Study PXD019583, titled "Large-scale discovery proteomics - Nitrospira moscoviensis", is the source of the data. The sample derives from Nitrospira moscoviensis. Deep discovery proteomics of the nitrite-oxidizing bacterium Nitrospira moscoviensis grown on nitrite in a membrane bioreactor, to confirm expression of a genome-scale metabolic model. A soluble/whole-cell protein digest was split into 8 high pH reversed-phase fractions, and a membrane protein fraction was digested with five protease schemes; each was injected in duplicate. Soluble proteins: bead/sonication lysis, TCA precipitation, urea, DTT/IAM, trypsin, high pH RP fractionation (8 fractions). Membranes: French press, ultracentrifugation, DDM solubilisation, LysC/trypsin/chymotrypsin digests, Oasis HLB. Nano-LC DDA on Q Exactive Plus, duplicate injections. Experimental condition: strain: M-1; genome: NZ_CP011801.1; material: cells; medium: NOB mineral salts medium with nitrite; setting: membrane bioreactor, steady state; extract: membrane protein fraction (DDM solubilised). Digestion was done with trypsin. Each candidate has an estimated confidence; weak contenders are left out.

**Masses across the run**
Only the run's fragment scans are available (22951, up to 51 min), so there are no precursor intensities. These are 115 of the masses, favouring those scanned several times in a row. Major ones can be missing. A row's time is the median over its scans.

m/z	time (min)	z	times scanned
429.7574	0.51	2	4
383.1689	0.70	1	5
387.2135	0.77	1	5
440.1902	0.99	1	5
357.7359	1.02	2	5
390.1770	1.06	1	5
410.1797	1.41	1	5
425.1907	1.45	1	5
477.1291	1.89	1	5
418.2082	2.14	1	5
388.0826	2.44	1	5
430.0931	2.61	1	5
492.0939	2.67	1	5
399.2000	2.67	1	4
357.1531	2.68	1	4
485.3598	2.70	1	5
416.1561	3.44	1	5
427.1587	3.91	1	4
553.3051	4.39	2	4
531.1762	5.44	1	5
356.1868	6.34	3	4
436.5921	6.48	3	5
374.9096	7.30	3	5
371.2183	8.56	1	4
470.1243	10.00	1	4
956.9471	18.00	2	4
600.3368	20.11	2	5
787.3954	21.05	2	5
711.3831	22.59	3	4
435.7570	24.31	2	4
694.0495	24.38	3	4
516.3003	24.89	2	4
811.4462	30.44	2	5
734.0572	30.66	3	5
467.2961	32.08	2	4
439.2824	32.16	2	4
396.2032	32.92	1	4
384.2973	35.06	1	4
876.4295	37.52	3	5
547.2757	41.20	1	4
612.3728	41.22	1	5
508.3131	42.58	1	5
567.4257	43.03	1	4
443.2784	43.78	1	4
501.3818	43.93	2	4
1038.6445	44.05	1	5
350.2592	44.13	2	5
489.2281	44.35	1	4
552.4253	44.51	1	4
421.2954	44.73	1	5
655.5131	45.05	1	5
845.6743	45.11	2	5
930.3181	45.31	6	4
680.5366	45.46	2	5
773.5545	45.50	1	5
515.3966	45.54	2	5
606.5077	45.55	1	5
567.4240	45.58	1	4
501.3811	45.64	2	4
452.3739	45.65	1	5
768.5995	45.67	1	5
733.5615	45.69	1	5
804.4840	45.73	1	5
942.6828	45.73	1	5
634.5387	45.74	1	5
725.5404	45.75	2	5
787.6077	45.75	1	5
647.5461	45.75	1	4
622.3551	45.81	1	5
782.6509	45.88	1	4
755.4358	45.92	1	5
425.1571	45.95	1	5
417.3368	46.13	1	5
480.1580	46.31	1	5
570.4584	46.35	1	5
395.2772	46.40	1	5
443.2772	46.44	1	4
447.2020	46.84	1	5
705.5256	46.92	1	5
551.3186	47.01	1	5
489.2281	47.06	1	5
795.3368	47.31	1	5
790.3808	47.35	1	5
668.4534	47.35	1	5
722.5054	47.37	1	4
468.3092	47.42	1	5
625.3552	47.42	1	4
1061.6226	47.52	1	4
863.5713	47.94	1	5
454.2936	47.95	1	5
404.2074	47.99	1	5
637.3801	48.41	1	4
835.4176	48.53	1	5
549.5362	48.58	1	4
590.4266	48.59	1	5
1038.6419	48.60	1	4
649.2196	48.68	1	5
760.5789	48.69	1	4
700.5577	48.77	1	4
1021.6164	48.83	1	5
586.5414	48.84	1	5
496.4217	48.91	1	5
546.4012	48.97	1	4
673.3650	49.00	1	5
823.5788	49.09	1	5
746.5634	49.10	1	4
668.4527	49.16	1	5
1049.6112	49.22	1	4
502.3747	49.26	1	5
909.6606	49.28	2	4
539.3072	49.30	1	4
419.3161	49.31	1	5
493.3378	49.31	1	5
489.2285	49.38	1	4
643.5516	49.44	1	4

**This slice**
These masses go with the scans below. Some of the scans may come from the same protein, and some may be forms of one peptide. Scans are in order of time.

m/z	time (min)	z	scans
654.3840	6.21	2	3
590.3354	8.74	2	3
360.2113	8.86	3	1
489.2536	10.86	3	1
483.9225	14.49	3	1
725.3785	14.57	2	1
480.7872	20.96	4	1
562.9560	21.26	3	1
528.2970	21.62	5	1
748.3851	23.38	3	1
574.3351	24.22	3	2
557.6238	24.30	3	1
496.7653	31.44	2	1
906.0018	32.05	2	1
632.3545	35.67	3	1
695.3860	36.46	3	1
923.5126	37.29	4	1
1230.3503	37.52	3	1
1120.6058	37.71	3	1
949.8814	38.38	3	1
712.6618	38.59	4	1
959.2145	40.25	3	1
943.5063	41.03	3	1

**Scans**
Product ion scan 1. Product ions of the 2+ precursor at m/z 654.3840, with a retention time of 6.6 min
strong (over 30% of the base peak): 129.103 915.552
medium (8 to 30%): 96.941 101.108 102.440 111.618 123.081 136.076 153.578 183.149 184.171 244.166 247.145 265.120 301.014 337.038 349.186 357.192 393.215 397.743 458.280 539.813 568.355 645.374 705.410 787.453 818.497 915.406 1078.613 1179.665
Matched peaks:
- y2 +PK, 244.166
- y5 +RPA, 568.355
- y6 +H, 705.410
- y7 +I, 818.497
- y8 +P, 915.552
- y8^2, 458.280
- y9 +Y, 1078.613
- y9^2, 539.813
- y10 +T, 1179.665
- b3 +KTY, 393.215
- y1-H2O, 129.103
- a1, 101.108
- p-H2O^2, 645.374
- internal TY, 265.120
- immonium Y, 136.076
Likeliest peptide: KTYPIHRPAPK (99%)
From: ATP synthase subunit beta (atpD, A0A0K2G7Z8)

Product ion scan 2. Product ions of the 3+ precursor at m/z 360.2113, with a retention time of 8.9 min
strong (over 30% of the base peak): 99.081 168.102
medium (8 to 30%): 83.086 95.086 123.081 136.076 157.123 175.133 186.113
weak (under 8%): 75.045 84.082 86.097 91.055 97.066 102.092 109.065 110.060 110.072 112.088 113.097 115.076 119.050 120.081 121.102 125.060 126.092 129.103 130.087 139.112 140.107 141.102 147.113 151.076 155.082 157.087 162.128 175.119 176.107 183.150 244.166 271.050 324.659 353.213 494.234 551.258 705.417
Matched peaks:
- y1 +K, 147.113
- y2 +P, 244.166
- y6, 705.417
- y6^2, 353.213
- y1-H2O, 129.103
- y1-NH3, 130.087
- immonium K-NH3, 84.082
- immonium L/I, 86.097
- immonium H, 110.072
- immonium R-NH3, 112.088
- immonium Y, 136.076
Likeliest peptide: YPIHRPAPK (45%)
From: ATP synthase subunit beta (atpD, A0A0K2G7Z8), if the peptide is right

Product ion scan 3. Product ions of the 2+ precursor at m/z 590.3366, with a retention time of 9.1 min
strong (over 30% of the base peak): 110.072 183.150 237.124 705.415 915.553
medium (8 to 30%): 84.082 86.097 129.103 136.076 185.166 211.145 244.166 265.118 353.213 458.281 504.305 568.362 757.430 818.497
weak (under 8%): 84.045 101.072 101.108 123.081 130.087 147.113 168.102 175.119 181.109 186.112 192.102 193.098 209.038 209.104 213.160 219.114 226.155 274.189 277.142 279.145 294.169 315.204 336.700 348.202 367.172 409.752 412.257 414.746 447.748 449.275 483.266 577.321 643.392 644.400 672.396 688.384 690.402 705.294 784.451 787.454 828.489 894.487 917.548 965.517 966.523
Relative to scan 1, this peptide measures about 128.09 Da lighter. Recurring here: that scan's y2, y5, y6, y7, y8 and y8^2. Shifted by that mass: scan 1's b3 to 265.118 (b2 here).
Matched peaks:
- y1 +K, 147.113
- y2 +P, 244.166
- y3 +A, 315.204
- y4 +P, 412.257
- y5 +R, 568.362
- y6 +H, 705.415
- y6^2, 353.213
- y7 +I, 818.497
- y7^2, 409.752
- y8 +P, 915.553
- y8^2, 458.281
- b2 +TY, 265.118
- y1-H2O, 129.103
- y1-NH3, 130.087
- y2-H2O, 226.155
- y6-NH3, 688.384
- a2, 237.124
- internal PI-CO, 183.150
- internal PI, 211.145
- internal HR, 294.169
- internal PIH, 348.202
- internal PIHR, 504.305
- internal PIHRPA, 672.396
- immonium K-NH3, 84.082
- immonium L/I, 86.097
- immonium K, 101.108
- immonium H, 110.072
- immonium Y, 136.076
Likeliest peptide: TYPIHRPAPK (99%)
From: ATP synthase subunit beta (atpD, A0A0K2G7Z8)

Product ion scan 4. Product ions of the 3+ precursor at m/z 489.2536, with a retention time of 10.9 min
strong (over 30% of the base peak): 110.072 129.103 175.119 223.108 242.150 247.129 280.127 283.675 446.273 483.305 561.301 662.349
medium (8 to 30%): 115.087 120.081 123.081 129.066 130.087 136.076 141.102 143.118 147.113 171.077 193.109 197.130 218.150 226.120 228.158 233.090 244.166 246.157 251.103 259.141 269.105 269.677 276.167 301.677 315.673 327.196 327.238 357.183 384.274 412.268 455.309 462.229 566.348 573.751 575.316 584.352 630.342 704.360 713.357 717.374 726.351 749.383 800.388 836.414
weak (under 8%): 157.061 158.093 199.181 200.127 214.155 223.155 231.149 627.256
Matched peaks:
- y1 +R, 175.119
- y2 +T, 276.167
- y4 +GL, 446.273
- y5 +D, 561.301
- y6 +T, 662.349
- y7 +S, 749.383
- y8 +S, 836.414
- b4, 412.268
- b5 +A, 483.305
- b6 +M(ox), 630.342
- b6^2, 315.673
- b7 +S, 717.374
- y1-NH3, 158.093
- y2-NH3, 259.141
- b2-NH3^2, 120.081
- a4, 384.274
- a5, 455.309
Likeliest peptide: VRGVAM(ox)SSTDGLTR (99%)
From: ATP synthase subunit beta (atpD, A0A0K2G7Z8)

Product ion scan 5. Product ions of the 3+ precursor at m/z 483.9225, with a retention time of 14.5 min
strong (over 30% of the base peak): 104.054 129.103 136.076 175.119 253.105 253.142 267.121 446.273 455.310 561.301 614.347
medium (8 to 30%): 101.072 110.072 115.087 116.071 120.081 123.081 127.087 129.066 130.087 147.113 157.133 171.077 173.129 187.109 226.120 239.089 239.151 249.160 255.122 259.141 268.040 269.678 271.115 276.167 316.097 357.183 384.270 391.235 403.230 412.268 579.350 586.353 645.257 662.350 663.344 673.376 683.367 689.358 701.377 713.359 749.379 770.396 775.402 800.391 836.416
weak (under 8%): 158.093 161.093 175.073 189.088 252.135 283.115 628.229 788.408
Compared with scan 4, this peptide measures about 15.99 Da lighter. Shared peaks include scan 4's b4, y1, y2, y4, y5, y6, y7 and y8. Shifted by that mass: that scan's b6 to 614.347, b7 to 701.377.
Matched peaks:
- y1 +R, 175.119
- y2 +T, 276.167
- y4 +GL, 446.273
- y5 +D, 561.301
- y6 +T, 662.350
- y7 +S, 749.379
- y8 +S, 836.416
- b4, 412.268
- b6 +AM, 614.347
- b7 +S, 701.377
- b8 +S, 788.408
- y1-NH3, 158.093
- y2-NH3, 259.141
- b2-NH3, 239.151
- b2-NH3^2, 120.081
- b7-H2O, 683.367
- b8-H2O, 770.396
- a4, 384.270
- a6, 586.353
- immonium M, 104.054
Likeliest peptide: VRGVAMSSTDGLTR (99%)
From: ATP synthase subunit beta (atpD, A0A0K2G7Z8)

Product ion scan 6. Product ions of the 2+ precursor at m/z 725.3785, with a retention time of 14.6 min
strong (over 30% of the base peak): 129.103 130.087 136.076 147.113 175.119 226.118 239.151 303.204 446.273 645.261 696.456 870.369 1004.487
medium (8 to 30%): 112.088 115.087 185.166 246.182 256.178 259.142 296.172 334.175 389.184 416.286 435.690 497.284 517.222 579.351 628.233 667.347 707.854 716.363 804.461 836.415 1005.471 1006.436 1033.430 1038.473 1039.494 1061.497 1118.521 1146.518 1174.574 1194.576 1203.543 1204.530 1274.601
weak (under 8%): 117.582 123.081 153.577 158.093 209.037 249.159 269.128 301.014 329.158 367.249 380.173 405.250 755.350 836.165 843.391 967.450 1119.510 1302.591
The same neutral mass as scan 5, in a different charge state and at about the same time. Recurring here: scan 5's y1, y4 and y8.
Matched peaks:
- y1 +R, 175.119
- y4 +GLT, 446.273
- y8, 836.415
- y9 +M, 967.450
- y10 +A, 1038.473
- y12 +GV, 1194.576
- b2 +VR, 256.178
- b10, 1004.487
- b11 +G, 1061.497
- b12 +L, 1174.574
- y1-NH3, 158.093
- y2-NH3, 259.142
- b2-NH3, 239.151
- b3-NH3, 296.172
- p-H2O^2, 716.363
- internal VAMS, 389.184
- immonium R-NH3, 112.088
Likeliest peptide: VRGVAMSSTDGLTR (99%)
From: ATP synthase subunit beta (atpD, A0A0K2G7Z8)

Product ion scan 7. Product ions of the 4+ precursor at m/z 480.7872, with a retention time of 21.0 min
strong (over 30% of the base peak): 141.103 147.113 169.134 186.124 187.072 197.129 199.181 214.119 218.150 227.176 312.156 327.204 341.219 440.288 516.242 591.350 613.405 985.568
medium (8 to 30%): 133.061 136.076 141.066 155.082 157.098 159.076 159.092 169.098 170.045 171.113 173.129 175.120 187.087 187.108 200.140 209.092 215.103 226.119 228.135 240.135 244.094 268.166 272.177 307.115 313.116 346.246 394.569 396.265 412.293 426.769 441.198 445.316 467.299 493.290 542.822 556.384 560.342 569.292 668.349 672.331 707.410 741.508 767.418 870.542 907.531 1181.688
Matched peaks:
- y1 +K, 147.113
- y2 +A, 218.150
- y3 +K, 346.246
- y5 +PI, 556.384
- y6 +G, 613.405
- y7 +K, 741.508
- y8 +E, 870.542
- y9 +D, 985.568
- y9^2, 493.290
- y10^2 +V, 542.822
- y11 +P, 1181.688
- y11^2, 591.350
- y11^3, 394.569
- b2 +LI, 227.176
- b3 +N, 341.219
- b4 +V, 440.288
- y2-H2O, 200.140
- y8-H2O^2, 426.769
- a2, 199.181
- a4, 412.293
- internal GPI, 268.166
- internal PVD, 312.156
- internal INV, 327.204
- internal KGPI, 396.265
- internal EPVD, 441.198
- internal PVDEK, 569.292
Likeliest peptide: LINVLGEPVDEKGPIKAK (99%)
From: ATP synthase subunit beta (atpD, A0A0K2G7Z8)
Likely interfering peptide: NKSADVGVDQSLFDGKLK [z=4] - y4 445.316, b5 516.242, y5 560.342, b7 672.331, y6 707.410, y8 907.531

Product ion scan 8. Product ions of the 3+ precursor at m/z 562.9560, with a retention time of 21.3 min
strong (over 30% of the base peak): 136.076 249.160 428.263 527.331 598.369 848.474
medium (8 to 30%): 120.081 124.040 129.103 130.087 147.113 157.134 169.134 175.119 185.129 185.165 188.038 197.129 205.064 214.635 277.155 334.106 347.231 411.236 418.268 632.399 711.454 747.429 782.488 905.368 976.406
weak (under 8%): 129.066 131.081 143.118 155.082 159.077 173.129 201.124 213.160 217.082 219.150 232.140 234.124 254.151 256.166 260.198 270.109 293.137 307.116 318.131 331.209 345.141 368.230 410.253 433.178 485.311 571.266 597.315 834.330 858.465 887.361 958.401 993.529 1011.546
Matched peaks:
- y1 +R, 175.119
- y2 +G, 232.140
- y3 +V, 331.209
- y4 +P, 428.263
- y4^2, 214.635
- y5 +V, 527.331
- y6 +A, 598.369
- y7 +I, 711.454
- y8 +A, 782.488
- b2 +GM(ox), 205.064
- b3 +E, 334.106
- b4 +V, 433.178
- b8, 834.330
- b9 +A, 905.368
- b10 +A, 976.406
- y4-H2O, 410.253
- y4-NH3, 411.236
- b3-CH4SO, 270.109
- b9-H2O, 887.361
- b10-H2O, 958.401
- internal GA, 129.066
- internal TG-CO, 131.081
- internal AI-CO, 157.134
- internal TG, 159.077
- internal VP-CO, 169.134
- internal AI, 185.129
- internal VP, 197.129
- internal DT, 217.082
- internal PVG, 254.151
- internal AAI, 256.166
- internal QDT, 345.141
Likeliest peptide: GM(ox)EVQDTGAAIAVPVGR (99%)
From: ATP synthase subunit beta (atpD, A0A0K2G7Z8)

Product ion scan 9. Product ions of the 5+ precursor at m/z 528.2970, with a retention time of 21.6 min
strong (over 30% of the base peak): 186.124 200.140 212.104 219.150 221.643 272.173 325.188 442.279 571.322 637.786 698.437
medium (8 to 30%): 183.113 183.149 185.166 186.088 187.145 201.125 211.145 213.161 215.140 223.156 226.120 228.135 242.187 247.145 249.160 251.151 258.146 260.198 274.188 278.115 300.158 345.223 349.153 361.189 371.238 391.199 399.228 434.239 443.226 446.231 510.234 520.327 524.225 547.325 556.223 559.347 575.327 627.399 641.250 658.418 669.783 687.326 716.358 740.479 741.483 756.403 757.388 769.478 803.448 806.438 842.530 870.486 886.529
Matched peaks:
- y2 +VR, 274.188
- y3 +A, 345.223
- y4 +P, 442.279
- y4^2, 221.643
- y6 +GK, 627.399
- y7 +A, 698.437
- y8 +A, 769.478
- y14^2, 756.403
- b2 +LP, 211.145
- b3 +N, 325.188
- a2, 183.149
- internal YNA, 349.153
- internal NIY, 391.199
- internal ENKA, 443.226
Likeliest peptide: LPNIYNALKVNQEENKAAGKPAVR (90%)
From: ATP synthase subunit beta (atpD, A0A0K2G7Z8)

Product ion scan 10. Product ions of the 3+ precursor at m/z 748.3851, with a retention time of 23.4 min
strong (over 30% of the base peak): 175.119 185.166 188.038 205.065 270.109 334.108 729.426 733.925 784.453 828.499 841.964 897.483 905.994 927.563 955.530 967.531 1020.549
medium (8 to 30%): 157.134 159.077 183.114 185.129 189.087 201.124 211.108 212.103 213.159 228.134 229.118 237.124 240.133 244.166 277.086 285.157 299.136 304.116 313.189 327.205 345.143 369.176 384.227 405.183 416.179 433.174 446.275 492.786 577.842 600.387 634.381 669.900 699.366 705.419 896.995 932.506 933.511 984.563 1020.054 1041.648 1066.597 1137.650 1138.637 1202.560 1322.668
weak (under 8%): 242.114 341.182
Compared with scan 8, this peptide measures about 556.29 Da heavier. Recurring here: scan 8's b2, b3, b4 and y1. Shifted by that mass, divided by the ion's charge: scan 8's y4 to 984.563 (y9 here), y4^2 to 492.786 (y9^2 here).
Matched peaks:
- y1 +R, 175.119
- y4 +TLG, 446.275
- y9, 984.563
- y9^2, 492.786
- y11^2 +AV, 577.842
- y12^2 +I, 634.381
- y13^2 +A, 669.900
- y14^2 +A, 705.419
- y15^2 +G, 733.925
- y16^2 +T, 784.453
- y17^2 +D, 841.964
- y18^2 +Q, 905.994
- y19^2 +V, 955.530
- y20^2 +E, 1020.054
- b2 +GM(ox), 205.065
- b3 +E, 334.108
- b4 +V, 433.174
- y9-NH3, 967.531
- y10-NH3, 1066.597
- y11-NH3, 1137.650
- y18-H2O^2, 896.995
- y18-NH3^2, 897.483
- b3-CH4SO, 270.109
- b4-CH4SO, 369.176
- a4, 405.183
- internal AI-CO, 157.134
- internal TG, 159.077
- internal AI, 185.129
- internal EV-CO, 201.124
- internal EV-H2O, 211.108
- internal VQ, 228.134
- internal EV, 229.118
- internal M(ox)E, 277.086
- internal GAAI, 313.189
- internal AAIA, 327.205
- internal QDT, 345.143
- y20^2 isotope, 1020.549
Likeliest peptide: GM(ox)EVQDTGAAIAVPVGRETLGR (90%)
From: ATP synthase subunit beta (atpD, A0A0K2G7Z8)
Likely interfering peptide: STDAEEKPTTAAIVVESLRPK [z=3] - b2 189.087, y2 244.166, b3 304.116, y5 600.387, y6 729.426, y7 828.499, y8 927.563, b12 1202.560

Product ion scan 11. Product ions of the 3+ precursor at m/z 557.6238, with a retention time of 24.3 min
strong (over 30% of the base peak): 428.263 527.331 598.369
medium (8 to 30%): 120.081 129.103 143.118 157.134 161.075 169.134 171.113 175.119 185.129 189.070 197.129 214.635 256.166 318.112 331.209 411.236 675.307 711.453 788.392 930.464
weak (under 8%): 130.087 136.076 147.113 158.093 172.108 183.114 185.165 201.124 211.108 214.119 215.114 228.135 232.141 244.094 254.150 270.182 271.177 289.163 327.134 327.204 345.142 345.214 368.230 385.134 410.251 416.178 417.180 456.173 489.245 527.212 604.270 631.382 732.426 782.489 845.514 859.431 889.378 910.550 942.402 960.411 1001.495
Relative to scan 8, the neutral mass is about 16.00 Da lighter. Shared peaks include scan 8's y2, y3, y4, y4^2, y5, y6, y7 and y8. Moved by the same mass: that scan's b2 to 189.070, b3 to 318.112, b4 to 417.180, b9 to 889.378, b10 to 960.411.
Matched peaks:
- y1 +R, 175.119
- y2 +G, 232.141
- y3 +V, 331.209
- y4 +P, 428.263
- y4^2, 214.635
- y5 +V, 527.331
- y6 +A, 598.369
- y7 +I, 711.453
- y8 +A, 782.489
- y10 +GA, 910.550
- b2 +GM, 189.070
- b3 +E, 318.112
- b4 +V, 417.180
- b9, 889.378
- b10 +A, 960.411
- y1-NH3, 158.093
- y2-NH3, 215.114
- y4-H2O, 410.251
- y4-NH3, 411.236
- b10-H2O, 942.402
- a2, 161.075
- internal AI-CO, 157.134
- internal VP-CO, 169.134
- internal AI, 185.129
- internal VP, 197.129
- internal VQ, 228.135
- internal QD, 244.094
- internal PVG, 254.150
- internal AAI, 256.166
- internal AAIA, 327.204
- internal QDT, 345.142
Likeliest peptide: GMEVQDTGAAIAVPVGR (99%)
From: ATP synthase subunit beta (atpD, A0A0K2G7Z8)
Likely interfering peptide: GIVLTGGGSLLK [z=2] - y1 147.113, b2 171.113, b3 270.182, y7 631.382, y8 732.426, y9 845.514

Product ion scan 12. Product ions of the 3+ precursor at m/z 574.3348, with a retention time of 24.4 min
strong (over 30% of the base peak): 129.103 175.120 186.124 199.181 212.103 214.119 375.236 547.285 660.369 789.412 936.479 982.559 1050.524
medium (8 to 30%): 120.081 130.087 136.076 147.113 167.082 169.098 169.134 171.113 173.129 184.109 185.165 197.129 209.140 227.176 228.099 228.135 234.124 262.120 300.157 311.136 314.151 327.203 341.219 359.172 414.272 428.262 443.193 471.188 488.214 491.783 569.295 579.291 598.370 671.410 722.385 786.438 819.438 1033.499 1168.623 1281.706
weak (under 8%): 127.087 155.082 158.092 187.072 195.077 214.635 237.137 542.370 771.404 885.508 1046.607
Compared with scan 7, this peptide measures about 199.14 Da lighter. The peaks in common include scan 7's b2, b3 and y1. Shifted by that mass: that scan's y6 to 414.272 (y4 here), y7 to 542.370 (y5 here), y8 to 671.410 (y6 here), y9 to 786.438 (y7 here), y11 to 982.559 (y9 here).
Matched peaks:
- y1 +K, 147.113
- y4 +GPI, 414.272
- y5 +K, 542.370
- y6 +E, 671.410
- y7 +D, 786.438
- y8 +V, 885.508
- y9 +P, 982.559
- y9^2, 491.783
- y11 +GE, 1168.623
- y12 +L, 1281.706
- b2 +LI, 227.176
- b3 +N, 341.219
- y1-H2O, 129.103
- y1-NH3, 130.087
- y6-H2O^2, 327.203
- a2, 199.181
- internal LGE, 300.157
- internal PVDEK, 569.295
Likeliest peptide: LINVLGEPVDEKGPIK (99%)
From: ATP synthase subunit beta (atpD, A0A0K2G7Z8)

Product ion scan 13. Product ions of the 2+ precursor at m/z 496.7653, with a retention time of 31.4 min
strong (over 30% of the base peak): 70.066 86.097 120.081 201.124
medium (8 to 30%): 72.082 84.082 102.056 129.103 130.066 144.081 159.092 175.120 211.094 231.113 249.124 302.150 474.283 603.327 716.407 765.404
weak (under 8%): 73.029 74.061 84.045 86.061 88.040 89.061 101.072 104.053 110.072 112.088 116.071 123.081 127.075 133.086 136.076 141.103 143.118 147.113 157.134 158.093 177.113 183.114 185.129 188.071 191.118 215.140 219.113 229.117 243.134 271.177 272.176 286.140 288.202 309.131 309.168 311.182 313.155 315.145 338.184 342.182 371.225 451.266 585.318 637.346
Matched peaks:
- y1 +R, 175.120
- y2 +I, 288.202
- y3 +W, 474.283
- y4 +E, 603.327
- y5 +L, 716.407
- y1-NH3, 158.093
- y2-NH3, 271.177
- y4-H2O, 585.318
- a1, 102.056
- a2, 249.124
- internal LE-CO, 215.140
- internal LE, 243.134
- immonium E-H2O, 84.045
- immonium L/I, 86.097
- immonium R-NH3, 112.088
- immonium F, 120.081
- immonium W, 159.092
Likeliest peptide: EFLEWIR (99%)
From: Putative Molybdate ABC transporter, periplasmic binding protein (NITMOv2_1526, A0A0K2GAG1)

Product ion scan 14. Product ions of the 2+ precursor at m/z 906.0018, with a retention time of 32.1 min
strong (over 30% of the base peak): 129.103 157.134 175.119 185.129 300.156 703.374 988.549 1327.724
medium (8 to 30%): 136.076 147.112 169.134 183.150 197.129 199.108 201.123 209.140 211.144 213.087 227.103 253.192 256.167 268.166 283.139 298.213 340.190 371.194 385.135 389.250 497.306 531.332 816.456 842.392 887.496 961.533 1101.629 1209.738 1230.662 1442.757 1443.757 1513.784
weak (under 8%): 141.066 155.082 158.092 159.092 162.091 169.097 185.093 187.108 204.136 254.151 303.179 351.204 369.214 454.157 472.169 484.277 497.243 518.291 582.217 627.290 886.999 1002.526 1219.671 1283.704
Matched peaks:
- y1 +R, 175.119
- y3 +TI, 389.250
- y4 +E, 518.291
- y6 +GQ, 703.374
- y7 +L, 816.456
- y8 +A, 887.496
- y9 +T, 988.549
- y10 +L, 1101.629
- y11 +E, 1230.662
- y12 +P, 1327.724
- y13 +D, 1442.757
- y14 +A, 1513.784
- b2 +IA, 185.129
- b3 +I, 298.213
- b5 +AD, 484.277
- y1-NH3, 158.092
- a2, 157.134
- internal DP-CO, 185.093
- internal PE-CO, 199.108
- internal DP, 213.087
- internal PE, 227.103
- internal AIA, 256.167
- internal IAD, 300.156
- internal PEL, 340.190
- internal AIAD, 371.194
- y13 isotope, 1443.757
Likeliest peptide: IAIADPELTALGQETIR (99%)
From: Putative Molybdate ABC transporter, periplasmic binding protein (NITMOv2_1526, A0A0K2GAG1)

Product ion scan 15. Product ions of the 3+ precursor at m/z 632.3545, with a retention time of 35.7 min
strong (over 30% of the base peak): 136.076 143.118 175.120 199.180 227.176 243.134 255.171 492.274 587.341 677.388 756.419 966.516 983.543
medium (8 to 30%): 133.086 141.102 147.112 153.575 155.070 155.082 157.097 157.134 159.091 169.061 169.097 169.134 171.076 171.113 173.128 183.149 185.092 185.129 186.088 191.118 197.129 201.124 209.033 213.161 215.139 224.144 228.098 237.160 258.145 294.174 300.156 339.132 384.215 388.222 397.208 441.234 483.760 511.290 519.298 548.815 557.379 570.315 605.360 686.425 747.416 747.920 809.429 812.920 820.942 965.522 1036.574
Matched peaks: no assignments
Likeliest peptide: not identified

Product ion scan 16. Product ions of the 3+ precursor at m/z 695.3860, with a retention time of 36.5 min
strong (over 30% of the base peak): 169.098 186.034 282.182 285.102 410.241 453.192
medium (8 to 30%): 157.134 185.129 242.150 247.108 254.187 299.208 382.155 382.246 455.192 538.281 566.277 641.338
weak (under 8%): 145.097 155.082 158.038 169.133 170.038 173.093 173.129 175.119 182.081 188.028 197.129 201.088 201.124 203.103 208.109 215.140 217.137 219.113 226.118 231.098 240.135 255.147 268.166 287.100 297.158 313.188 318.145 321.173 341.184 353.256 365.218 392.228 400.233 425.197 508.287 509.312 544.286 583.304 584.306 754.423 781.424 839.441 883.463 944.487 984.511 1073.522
Matched peaks: no assignments
Likeliest peptide: no reliable match

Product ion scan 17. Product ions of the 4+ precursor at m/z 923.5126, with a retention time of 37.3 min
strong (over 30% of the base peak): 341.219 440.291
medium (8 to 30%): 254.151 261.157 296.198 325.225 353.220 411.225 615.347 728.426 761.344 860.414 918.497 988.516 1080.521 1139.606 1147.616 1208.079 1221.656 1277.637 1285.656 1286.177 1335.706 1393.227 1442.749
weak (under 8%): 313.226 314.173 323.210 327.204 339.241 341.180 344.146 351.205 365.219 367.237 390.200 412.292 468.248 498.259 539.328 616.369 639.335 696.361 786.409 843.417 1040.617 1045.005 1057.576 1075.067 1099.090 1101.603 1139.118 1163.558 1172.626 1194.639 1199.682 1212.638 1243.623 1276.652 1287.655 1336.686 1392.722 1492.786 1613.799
Matched peaks:
- y2 +NK, 261.157
- y3 +E, 390.200
- y6 +NQE, 761.344
- y7 +V, 860.414
- y8 +K, 988.516
- y9 +L, 1101.603
- y10 +A, 1172.626
- y19^2, 1099.090
- y20^2 +P, 1147.616
- y22^2 +EF, 1285.656
- y24^2 +DV, 1392.722
- b3 +VIQ, 341.219
- b4 +V, 440.291
- y20-NH3^2, 1139.118
- y21-NH3^2, 1212.638
- y22-H2O^2, 1276.652
- b3-H2O, 323.210
- a3, 313.226
- a4, 412.292
- p-H2O^4, 918.497
- internal GPV, 254.151
- internal PVV, 296.198
- internal VVD, 314.173
- internal DVE, 344.146
- internal GPVV, 353.220
- internal VIGP, 367.237
- internal PVVD, 411.225
- internal PVVDVE, 639.335
- y24^2 isotope, 1393.227
Likeliest peptide: VIQVIGPVVDVEFPPGRLPNIYNALKVNQEENK with an M+2 precursor (70%) or VIQVIGPVVDVEFPPGRLPNIYN(deam)ALKVNQEENK with an M+1 precursor (15%)
From: ATP synthase subunit beta (atpD, A0A0K2G7Z8)

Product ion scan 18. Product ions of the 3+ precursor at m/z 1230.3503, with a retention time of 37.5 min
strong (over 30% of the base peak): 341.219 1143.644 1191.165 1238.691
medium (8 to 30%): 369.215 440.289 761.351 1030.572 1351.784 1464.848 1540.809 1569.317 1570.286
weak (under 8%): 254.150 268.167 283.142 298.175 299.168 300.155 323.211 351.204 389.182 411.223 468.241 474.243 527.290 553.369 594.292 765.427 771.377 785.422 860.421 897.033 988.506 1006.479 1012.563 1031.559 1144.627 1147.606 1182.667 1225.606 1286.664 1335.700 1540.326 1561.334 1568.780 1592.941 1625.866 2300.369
Matched peaks:
- y6, 761.351
- y7 +V, 860.421
- y8 +K, 988.506
- y11 +NAL, 1286.664
- y20^2, 1147.606
- y27^2, 1540.326
- b3 +VIQ, 341.219
- b4 +V, 440.289
- b5 +I, 553.369
- b27^2, 1464.848
- b3-H2O, 323.211
- internal GPV, 254.150
- internal IGP, 268.167
- internal PVVD, 411.223
Likeliest peptide: VIQVIGPVVDVEFPPGRLPNIYNALKVNQEENK (90%)
From: ATP synthase subunit beta (atpD, A0A0K2G7Z8)

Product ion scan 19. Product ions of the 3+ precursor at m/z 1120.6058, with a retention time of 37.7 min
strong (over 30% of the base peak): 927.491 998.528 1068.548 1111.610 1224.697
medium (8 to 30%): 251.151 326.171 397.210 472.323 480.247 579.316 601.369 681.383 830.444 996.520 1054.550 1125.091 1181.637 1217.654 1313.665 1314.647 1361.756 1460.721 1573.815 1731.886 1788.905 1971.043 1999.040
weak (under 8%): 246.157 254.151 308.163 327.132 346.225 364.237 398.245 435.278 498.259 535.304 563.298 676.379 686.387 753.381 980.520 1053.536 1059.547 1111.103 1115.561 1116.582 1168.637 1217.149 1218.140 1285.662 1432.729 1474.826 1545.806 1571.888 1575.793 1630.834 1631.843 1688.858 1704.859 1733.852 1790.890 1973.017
Matched peaks:
- y2 +AR, 246.157
- y4 +LI, 472.323
- y5 +E, 601.369
- y8 +GGD, 830.444
- y9 +P, 927.491
- y10 +A, 998.528
- y11 +I, 1111.610
- y12 +L, 1224.697
- y13 +H, 1361.756
- y13^2, 681.383
- y14 +I, 1474.826
- y15 +P, 1571.888
- b3 +(pyro)-QTI, 326.171
- b4 +A, 397.210
- b5 +T, 498.259
- b9, 996.520
- b10 +G, 1053.536
- b12 +PY, 1313.665
- b13 +F, 1460.721
- b14 +I, 1573.815
- b15 +G, 1630.834
- b16 +T, 1731.886
- b17 +G, 1788.905
- b19 +PI, 1999.040
- b20^2 +H, 1068.548
- b21^2 +L, 1125.091
- b22^2 +I, 1181.637
- b23^2 +A, 1217.149
- y10-H2O, 980.520
- b3-H2O, 308.163
- b5-H2O, 480.247
- b6-H2O, 579.316
- b20-H2O^2, 1059.547
- b21-NH3^2, 1116.582
- b25-NH3^2, 1285.662
- a13, 1432.729
- a14, 1545.806
- a19, 1971.043
- internal IH, 251.151
- internal PGGD, 327.132
- internal IHL, 364.237
- b23^2 isotope, 1217.654
- b15 isotope, 1631.843
Likeliest peptide: (pyro)-QTIATVENRGPYFIGTGPIHLIAPGGDELIAR (90%)
From: Putative Molybdate ABC transporter, periplasmic binding protein (NITMOv2_1526, A0A0K2GAG1)

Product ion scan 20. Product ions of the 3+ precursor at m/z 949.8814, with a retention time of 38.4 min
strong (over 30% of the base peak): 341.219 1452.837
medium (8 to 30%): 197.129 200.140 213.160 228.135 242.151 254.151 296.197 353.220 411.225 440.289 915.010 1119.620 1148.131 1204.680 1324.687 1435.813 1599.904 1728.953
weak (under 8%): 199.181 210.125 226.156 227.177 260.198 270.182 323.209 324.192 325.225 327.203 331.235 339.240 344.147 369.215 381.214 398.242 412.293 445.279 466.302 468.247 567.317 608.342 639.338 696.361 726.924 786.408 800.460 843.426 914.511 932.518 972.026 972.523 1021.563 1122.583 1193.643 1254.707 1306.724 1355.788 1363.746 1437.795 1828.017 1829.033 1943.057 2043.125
Against scan 18, the neutral mass is about 841.41 Da lighter. Shared peaks include that scan's b3 and b4. Shifted by that mass, divided by the ion's charge: scan 18's y27^2 to 1119.620 (y20^2 here).
Matched peaks:
- y2 +LK, 260.198
- y3 +A, 331.235
- y4 +N, 445.279
- y5 +Y, 608.342
- y8 +PNI, 932.518
- y12, 1355.788
- y13 +P, 1452.837
- y13^2, 726.924
- y14 +F, 1599.904
- y14^2, 800.460
- y15 +E, 1728.953
- y16 +V, 1828.017
- y16^2, 914.511
- y17 +D, 1943.057
- y17^2, 972.026
- y18^2 +V, 1021.563
- y20^2 +PV, 1119.620
- y21^2 +G, 1148.131
- y22^2 +I, 1204.680
- b2 +VI, 213.160
- b3 +Q, 341.219
- b4 +V, 440.289
- y13-NH3, 1435.813
- b3-H2O, 323.209
- b3-NH3, 324.192
- a4, 412.293
- internal PV, 197.129
- internal QV-CO, 200.140
- internal QV, 228.135
- internal IQ, 242.151
- internal GPV, 254.151
- internal VIG, 270.182
- internal PVV, 296.197
- internal DVE, 344.147
- internal GPVV, 353.220
- internal QVIG, 398.242
- internal PVVD, 411.225
- internal PVVDVE, 639.338
- y16^2 isotope, 915.010
- y17^2 isotope, 972.523
- y16 isotope, 1829.033
Likeliest peptide: VIQVIGPVVDVEFPPGRLPNIYNALK (99%)
From: ATP synthase subunit beta (atpD, A0A0K2G7Z8)

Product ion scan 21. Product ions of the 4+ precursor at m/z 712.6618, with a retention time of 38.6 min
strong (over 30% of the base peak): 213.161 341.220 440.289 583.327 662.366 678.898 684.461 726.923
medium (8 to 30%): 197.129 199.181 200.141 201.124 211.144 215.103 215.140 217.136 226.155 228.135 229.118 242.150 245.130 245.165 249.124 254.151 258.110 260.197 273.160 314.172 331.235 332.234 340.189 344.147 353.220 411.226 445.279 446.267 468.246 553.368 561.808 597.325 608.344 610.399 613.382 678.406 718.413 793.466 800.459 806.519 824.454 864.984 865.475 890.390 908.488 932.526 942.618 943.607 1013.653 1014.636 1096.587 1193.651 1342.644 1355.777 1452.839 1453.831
Same neutral mass as scan 20, at another charge and at about the same time. Shared peaks include that scan's y3, y4, y5, y8, y12, y13, y13^2 and y14^2.
Matched peaks:
- y2 +LK, 260.197
- y3 +A, 331.235
- y4 +N, 445.279
- y5 +Y, 608.344
- y8 +PNI, 932.526
- y12, 1355.777
- y12^2, 678.406
- y13 +P, 1452.839
- y13^2, 726.923
- y14^2 +F, 800.459
- y15^2 +E, 864.984
- b2 +VI, 213.161
- b3 +Q, 341.220
- b4 +V, 440.289
- b5 +I, 553.368
- b6 +G, 610.399
- b8 +PV, 806.519
- y13-NH3^2, 718.413
- internal GPV, 254.151
- internal VVD, 314.172
- internal DVE, 344.147
- internal GPVV, 353.220
- internal PVVD, 411.226
- y13 isotope, 1453.831
Likeliest peptide: VIQVIGPVVDVEFPPGRLPNIYNALK (99%)
From: ATP synthase subunit beta (atpD, A0A0K2G7Z8)

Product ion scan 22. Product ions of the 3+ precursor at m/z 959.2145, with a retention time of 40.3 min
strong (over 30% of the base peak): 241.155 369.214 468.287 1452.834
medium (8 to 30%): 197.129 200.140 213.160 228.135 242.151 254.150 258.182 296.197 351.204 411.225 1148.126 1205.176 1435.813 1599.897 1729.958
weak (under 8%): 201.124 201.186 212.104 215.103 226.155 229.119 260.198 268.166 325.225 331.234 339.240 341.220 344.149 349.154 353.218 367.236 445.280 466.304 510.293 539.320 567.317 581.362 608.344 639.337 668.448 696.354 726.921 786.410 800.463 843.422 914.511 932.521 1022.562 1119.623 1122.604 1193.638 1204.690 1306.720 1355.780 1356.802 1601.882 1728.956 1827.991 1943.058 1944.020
Relative to scan 20, the neutral mass is about 28.00 Da heavier. Shared peaks include that scan's y14^2, y15, y16, y16^2, y17, y20^2, y21^2 and y22^2. Shifted by that mass: that scan's b2 to 241.155, b3 to 369.214, b4 to 468.287.
Matched peaks:
- y2 +LK, 260.198
- y3 +A, 331.234
- y4 +N, 445.280
- y5 +Y, 608.344
- y8 +PNI, 932.521
- y12, 1355.780
- y13 +P, 1452.834
- y13^2, 726.921
- y14 +F, 1599.897
- y14^2, 800.463
- y15 +E, 1728.956
- y16 +V, 1827.991
- y16^2, 914.511
- y17 +D, 1943.058
- y20^2 +PVV, 1119.623
- y21^2 +G, 1148.126
- y22^2 +I, 1204.690
- b2 +(fo)-VI, 241.155
- b3 +Q, 369.214
- b4 +V, 468.287
- b5 +I, 581.362
- y13-NH3, 1435.813
- b3-H2O, 351.204
- a2, 213.160
- a3, 341.220
- internal PV, 197.129
- internal QV-CO, 200.140
- internal VE-CO, 201.124
- internal PN, 212.104
- internal VD, 215.103
- internal QV, 228.135
- internal VE, 229.119
- internal IQ, 242.151
- internal GPV, 254.150
- internal IGP, 268.166
- internal PVV, 296.197
- internal DVE, 344.149
- internal YNA, 349.154
- internal GPVV, 353.218
- internal VIGP, 367.236
- internal PVVD, 411.225
- internal PVVDV, 510.293
- internal PVVDVE, 639.337
- y15 isotope, 1729.958
Likeliest peptide: (fo)-VIQVIGPVVDVEFPPGRLPNIYNALK (85%)
From: ATP synthase subunit beta (atpD, A0A0K2G7Z8)

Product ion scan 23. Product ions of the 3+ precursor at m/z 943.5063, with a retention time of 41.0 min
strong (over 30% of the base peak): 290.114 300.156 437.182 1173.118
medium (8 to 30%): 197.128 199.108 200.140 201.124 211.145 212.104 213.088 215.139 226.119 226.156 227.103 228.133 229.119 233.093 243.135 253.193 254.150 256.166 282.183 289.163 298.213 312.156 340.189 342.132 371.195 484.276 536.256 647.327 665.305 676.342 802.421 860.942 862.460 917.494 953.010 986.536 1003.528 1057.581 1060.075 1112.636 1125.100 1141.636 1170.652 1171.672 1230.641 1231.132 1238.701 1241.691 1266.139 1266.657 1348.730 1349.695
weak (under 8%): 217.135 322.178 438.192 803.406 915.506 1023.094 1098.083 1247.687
Matched peaks:
- y6, 647.327
- y15^2, 860.942
- y16^2 +L, 917.494
- y17^2 +A, 953.010
- y18^2 +T, 1003.528
- y19^2 +L, 1060.075
- y21^2 +PE, 1173.118
- y22^2 +D, 1230.641
- y23^2 +A, 1266.139
- b3 +IAI, 298.213
- b5 +AD, 484.276
- y25-NH3^2, 1349.695
- internal AIA, 256.166
- internal IAD, 300.156
- internal PEL-H2O, 322.178
- internal PEL, 340.189
- internal DPE, 342.132
- internal AIAD, 371.195
- y22^2 isotope, 1231.132
Likeliest peptide: IAIADPELTALGQETIRFLEAASWGR (90%)
From: Putative Molybdate ABC transporter, periplasmic binding protein (NITMOv2_1526, A0A0K2GAG1)

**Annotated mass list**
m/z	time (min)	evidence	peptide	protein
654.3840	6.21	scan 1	KTYPIHRPAPK	atpD
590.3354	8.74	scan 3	TYPIHRPAPK	atpD
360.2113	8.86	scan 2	YPIHRPAPK (only a guess)	atpD, if the peptide is right
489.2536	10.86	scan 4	VRGVAM(ox)SSTDGLTR	atpD
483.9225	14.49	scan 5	VRGVAMSSTDGLTR	atpD
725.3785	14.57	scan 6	VRGVAMSSTDGLTR	atpD
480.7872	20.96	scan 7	LINVLGEPVDEKGPIKAK	atpD
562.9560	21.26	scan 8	GM(ox)EVQDTGAAIAVPVGR	atpD
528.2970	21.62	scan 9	LPNIYNALKVNQEENKAAGKPAVR	atpD
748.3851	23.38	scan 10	GM(ox)EVQDTGAAIAVPVGRETLGR	atpD
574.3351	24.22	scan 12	LINVLGEPVDEKGPIK	atpD
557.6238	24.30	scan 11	GMEVQDTGAAIAVPVGR	atpD
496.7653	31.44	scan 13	EFLEWIR	Putative Molybdate ABC transporter, periplasmic binding protein (A0A0K2GAG1)
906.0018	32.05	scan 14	IAIADPELTALGQETIR	Putative Molybdate ABC transporter, periplasmic binding protein (A0A0K2GAG1)
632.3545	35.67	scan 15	unknown	-
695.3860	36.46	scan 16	unknown	-
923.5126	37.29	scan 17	VIQVIGPVVDVEFPPGRLPNIYNALKVNQEENK with an M+2 precursor (uncertain)	atpD
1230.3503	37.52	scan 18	VIQVIGPVVDVEFPPGRLPNIYNALKVNQEENK	atpD
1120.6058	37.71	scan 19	(pyro)-QTIATVENRGPYFIGTGPIHLIAPGGDELIAR	Putative Molybdate ABC transporter, periplasmic binding protein (A0A0K2GAG1)
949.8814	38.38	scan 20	VIQVIGPVVDVEFPPGRLPNIYNALK	atpD
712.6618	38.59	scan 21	VIQVIGPVVDVEFPPGRLPNIYNALK	atpD
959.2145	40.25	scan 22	(fo)-VIQVIGPVVDVEFPPGRLPNIYNALK	atpD
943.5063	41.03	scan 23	IAIADPELTALGQETIRFLEAASWGR	Putative Molybdate ABC transporter, periplasmic binding protein (A0A0K2GAG1)

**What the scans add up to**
- Scans 1, 3, 4, 5, 6, 7, 8, 9, 10, 11, 12, 17, 18, 20, 21 and 22: 10 peptides of ATP synthase subunit beta (atpD, A0A0K2G7Z8). These scans cover residues 6-46 and 60-124 of its 480 residues. Scan 2 may belong here too.
- Scans 13, 14, 19 and 23: 4 peptides of Putative Molybdate ABC transporter, periplasmic binding protein (NITMOv2_1526, A0A0K2GAG1). These scans cover residues 87-118, 164-189 and 262-268 of its 294 residues.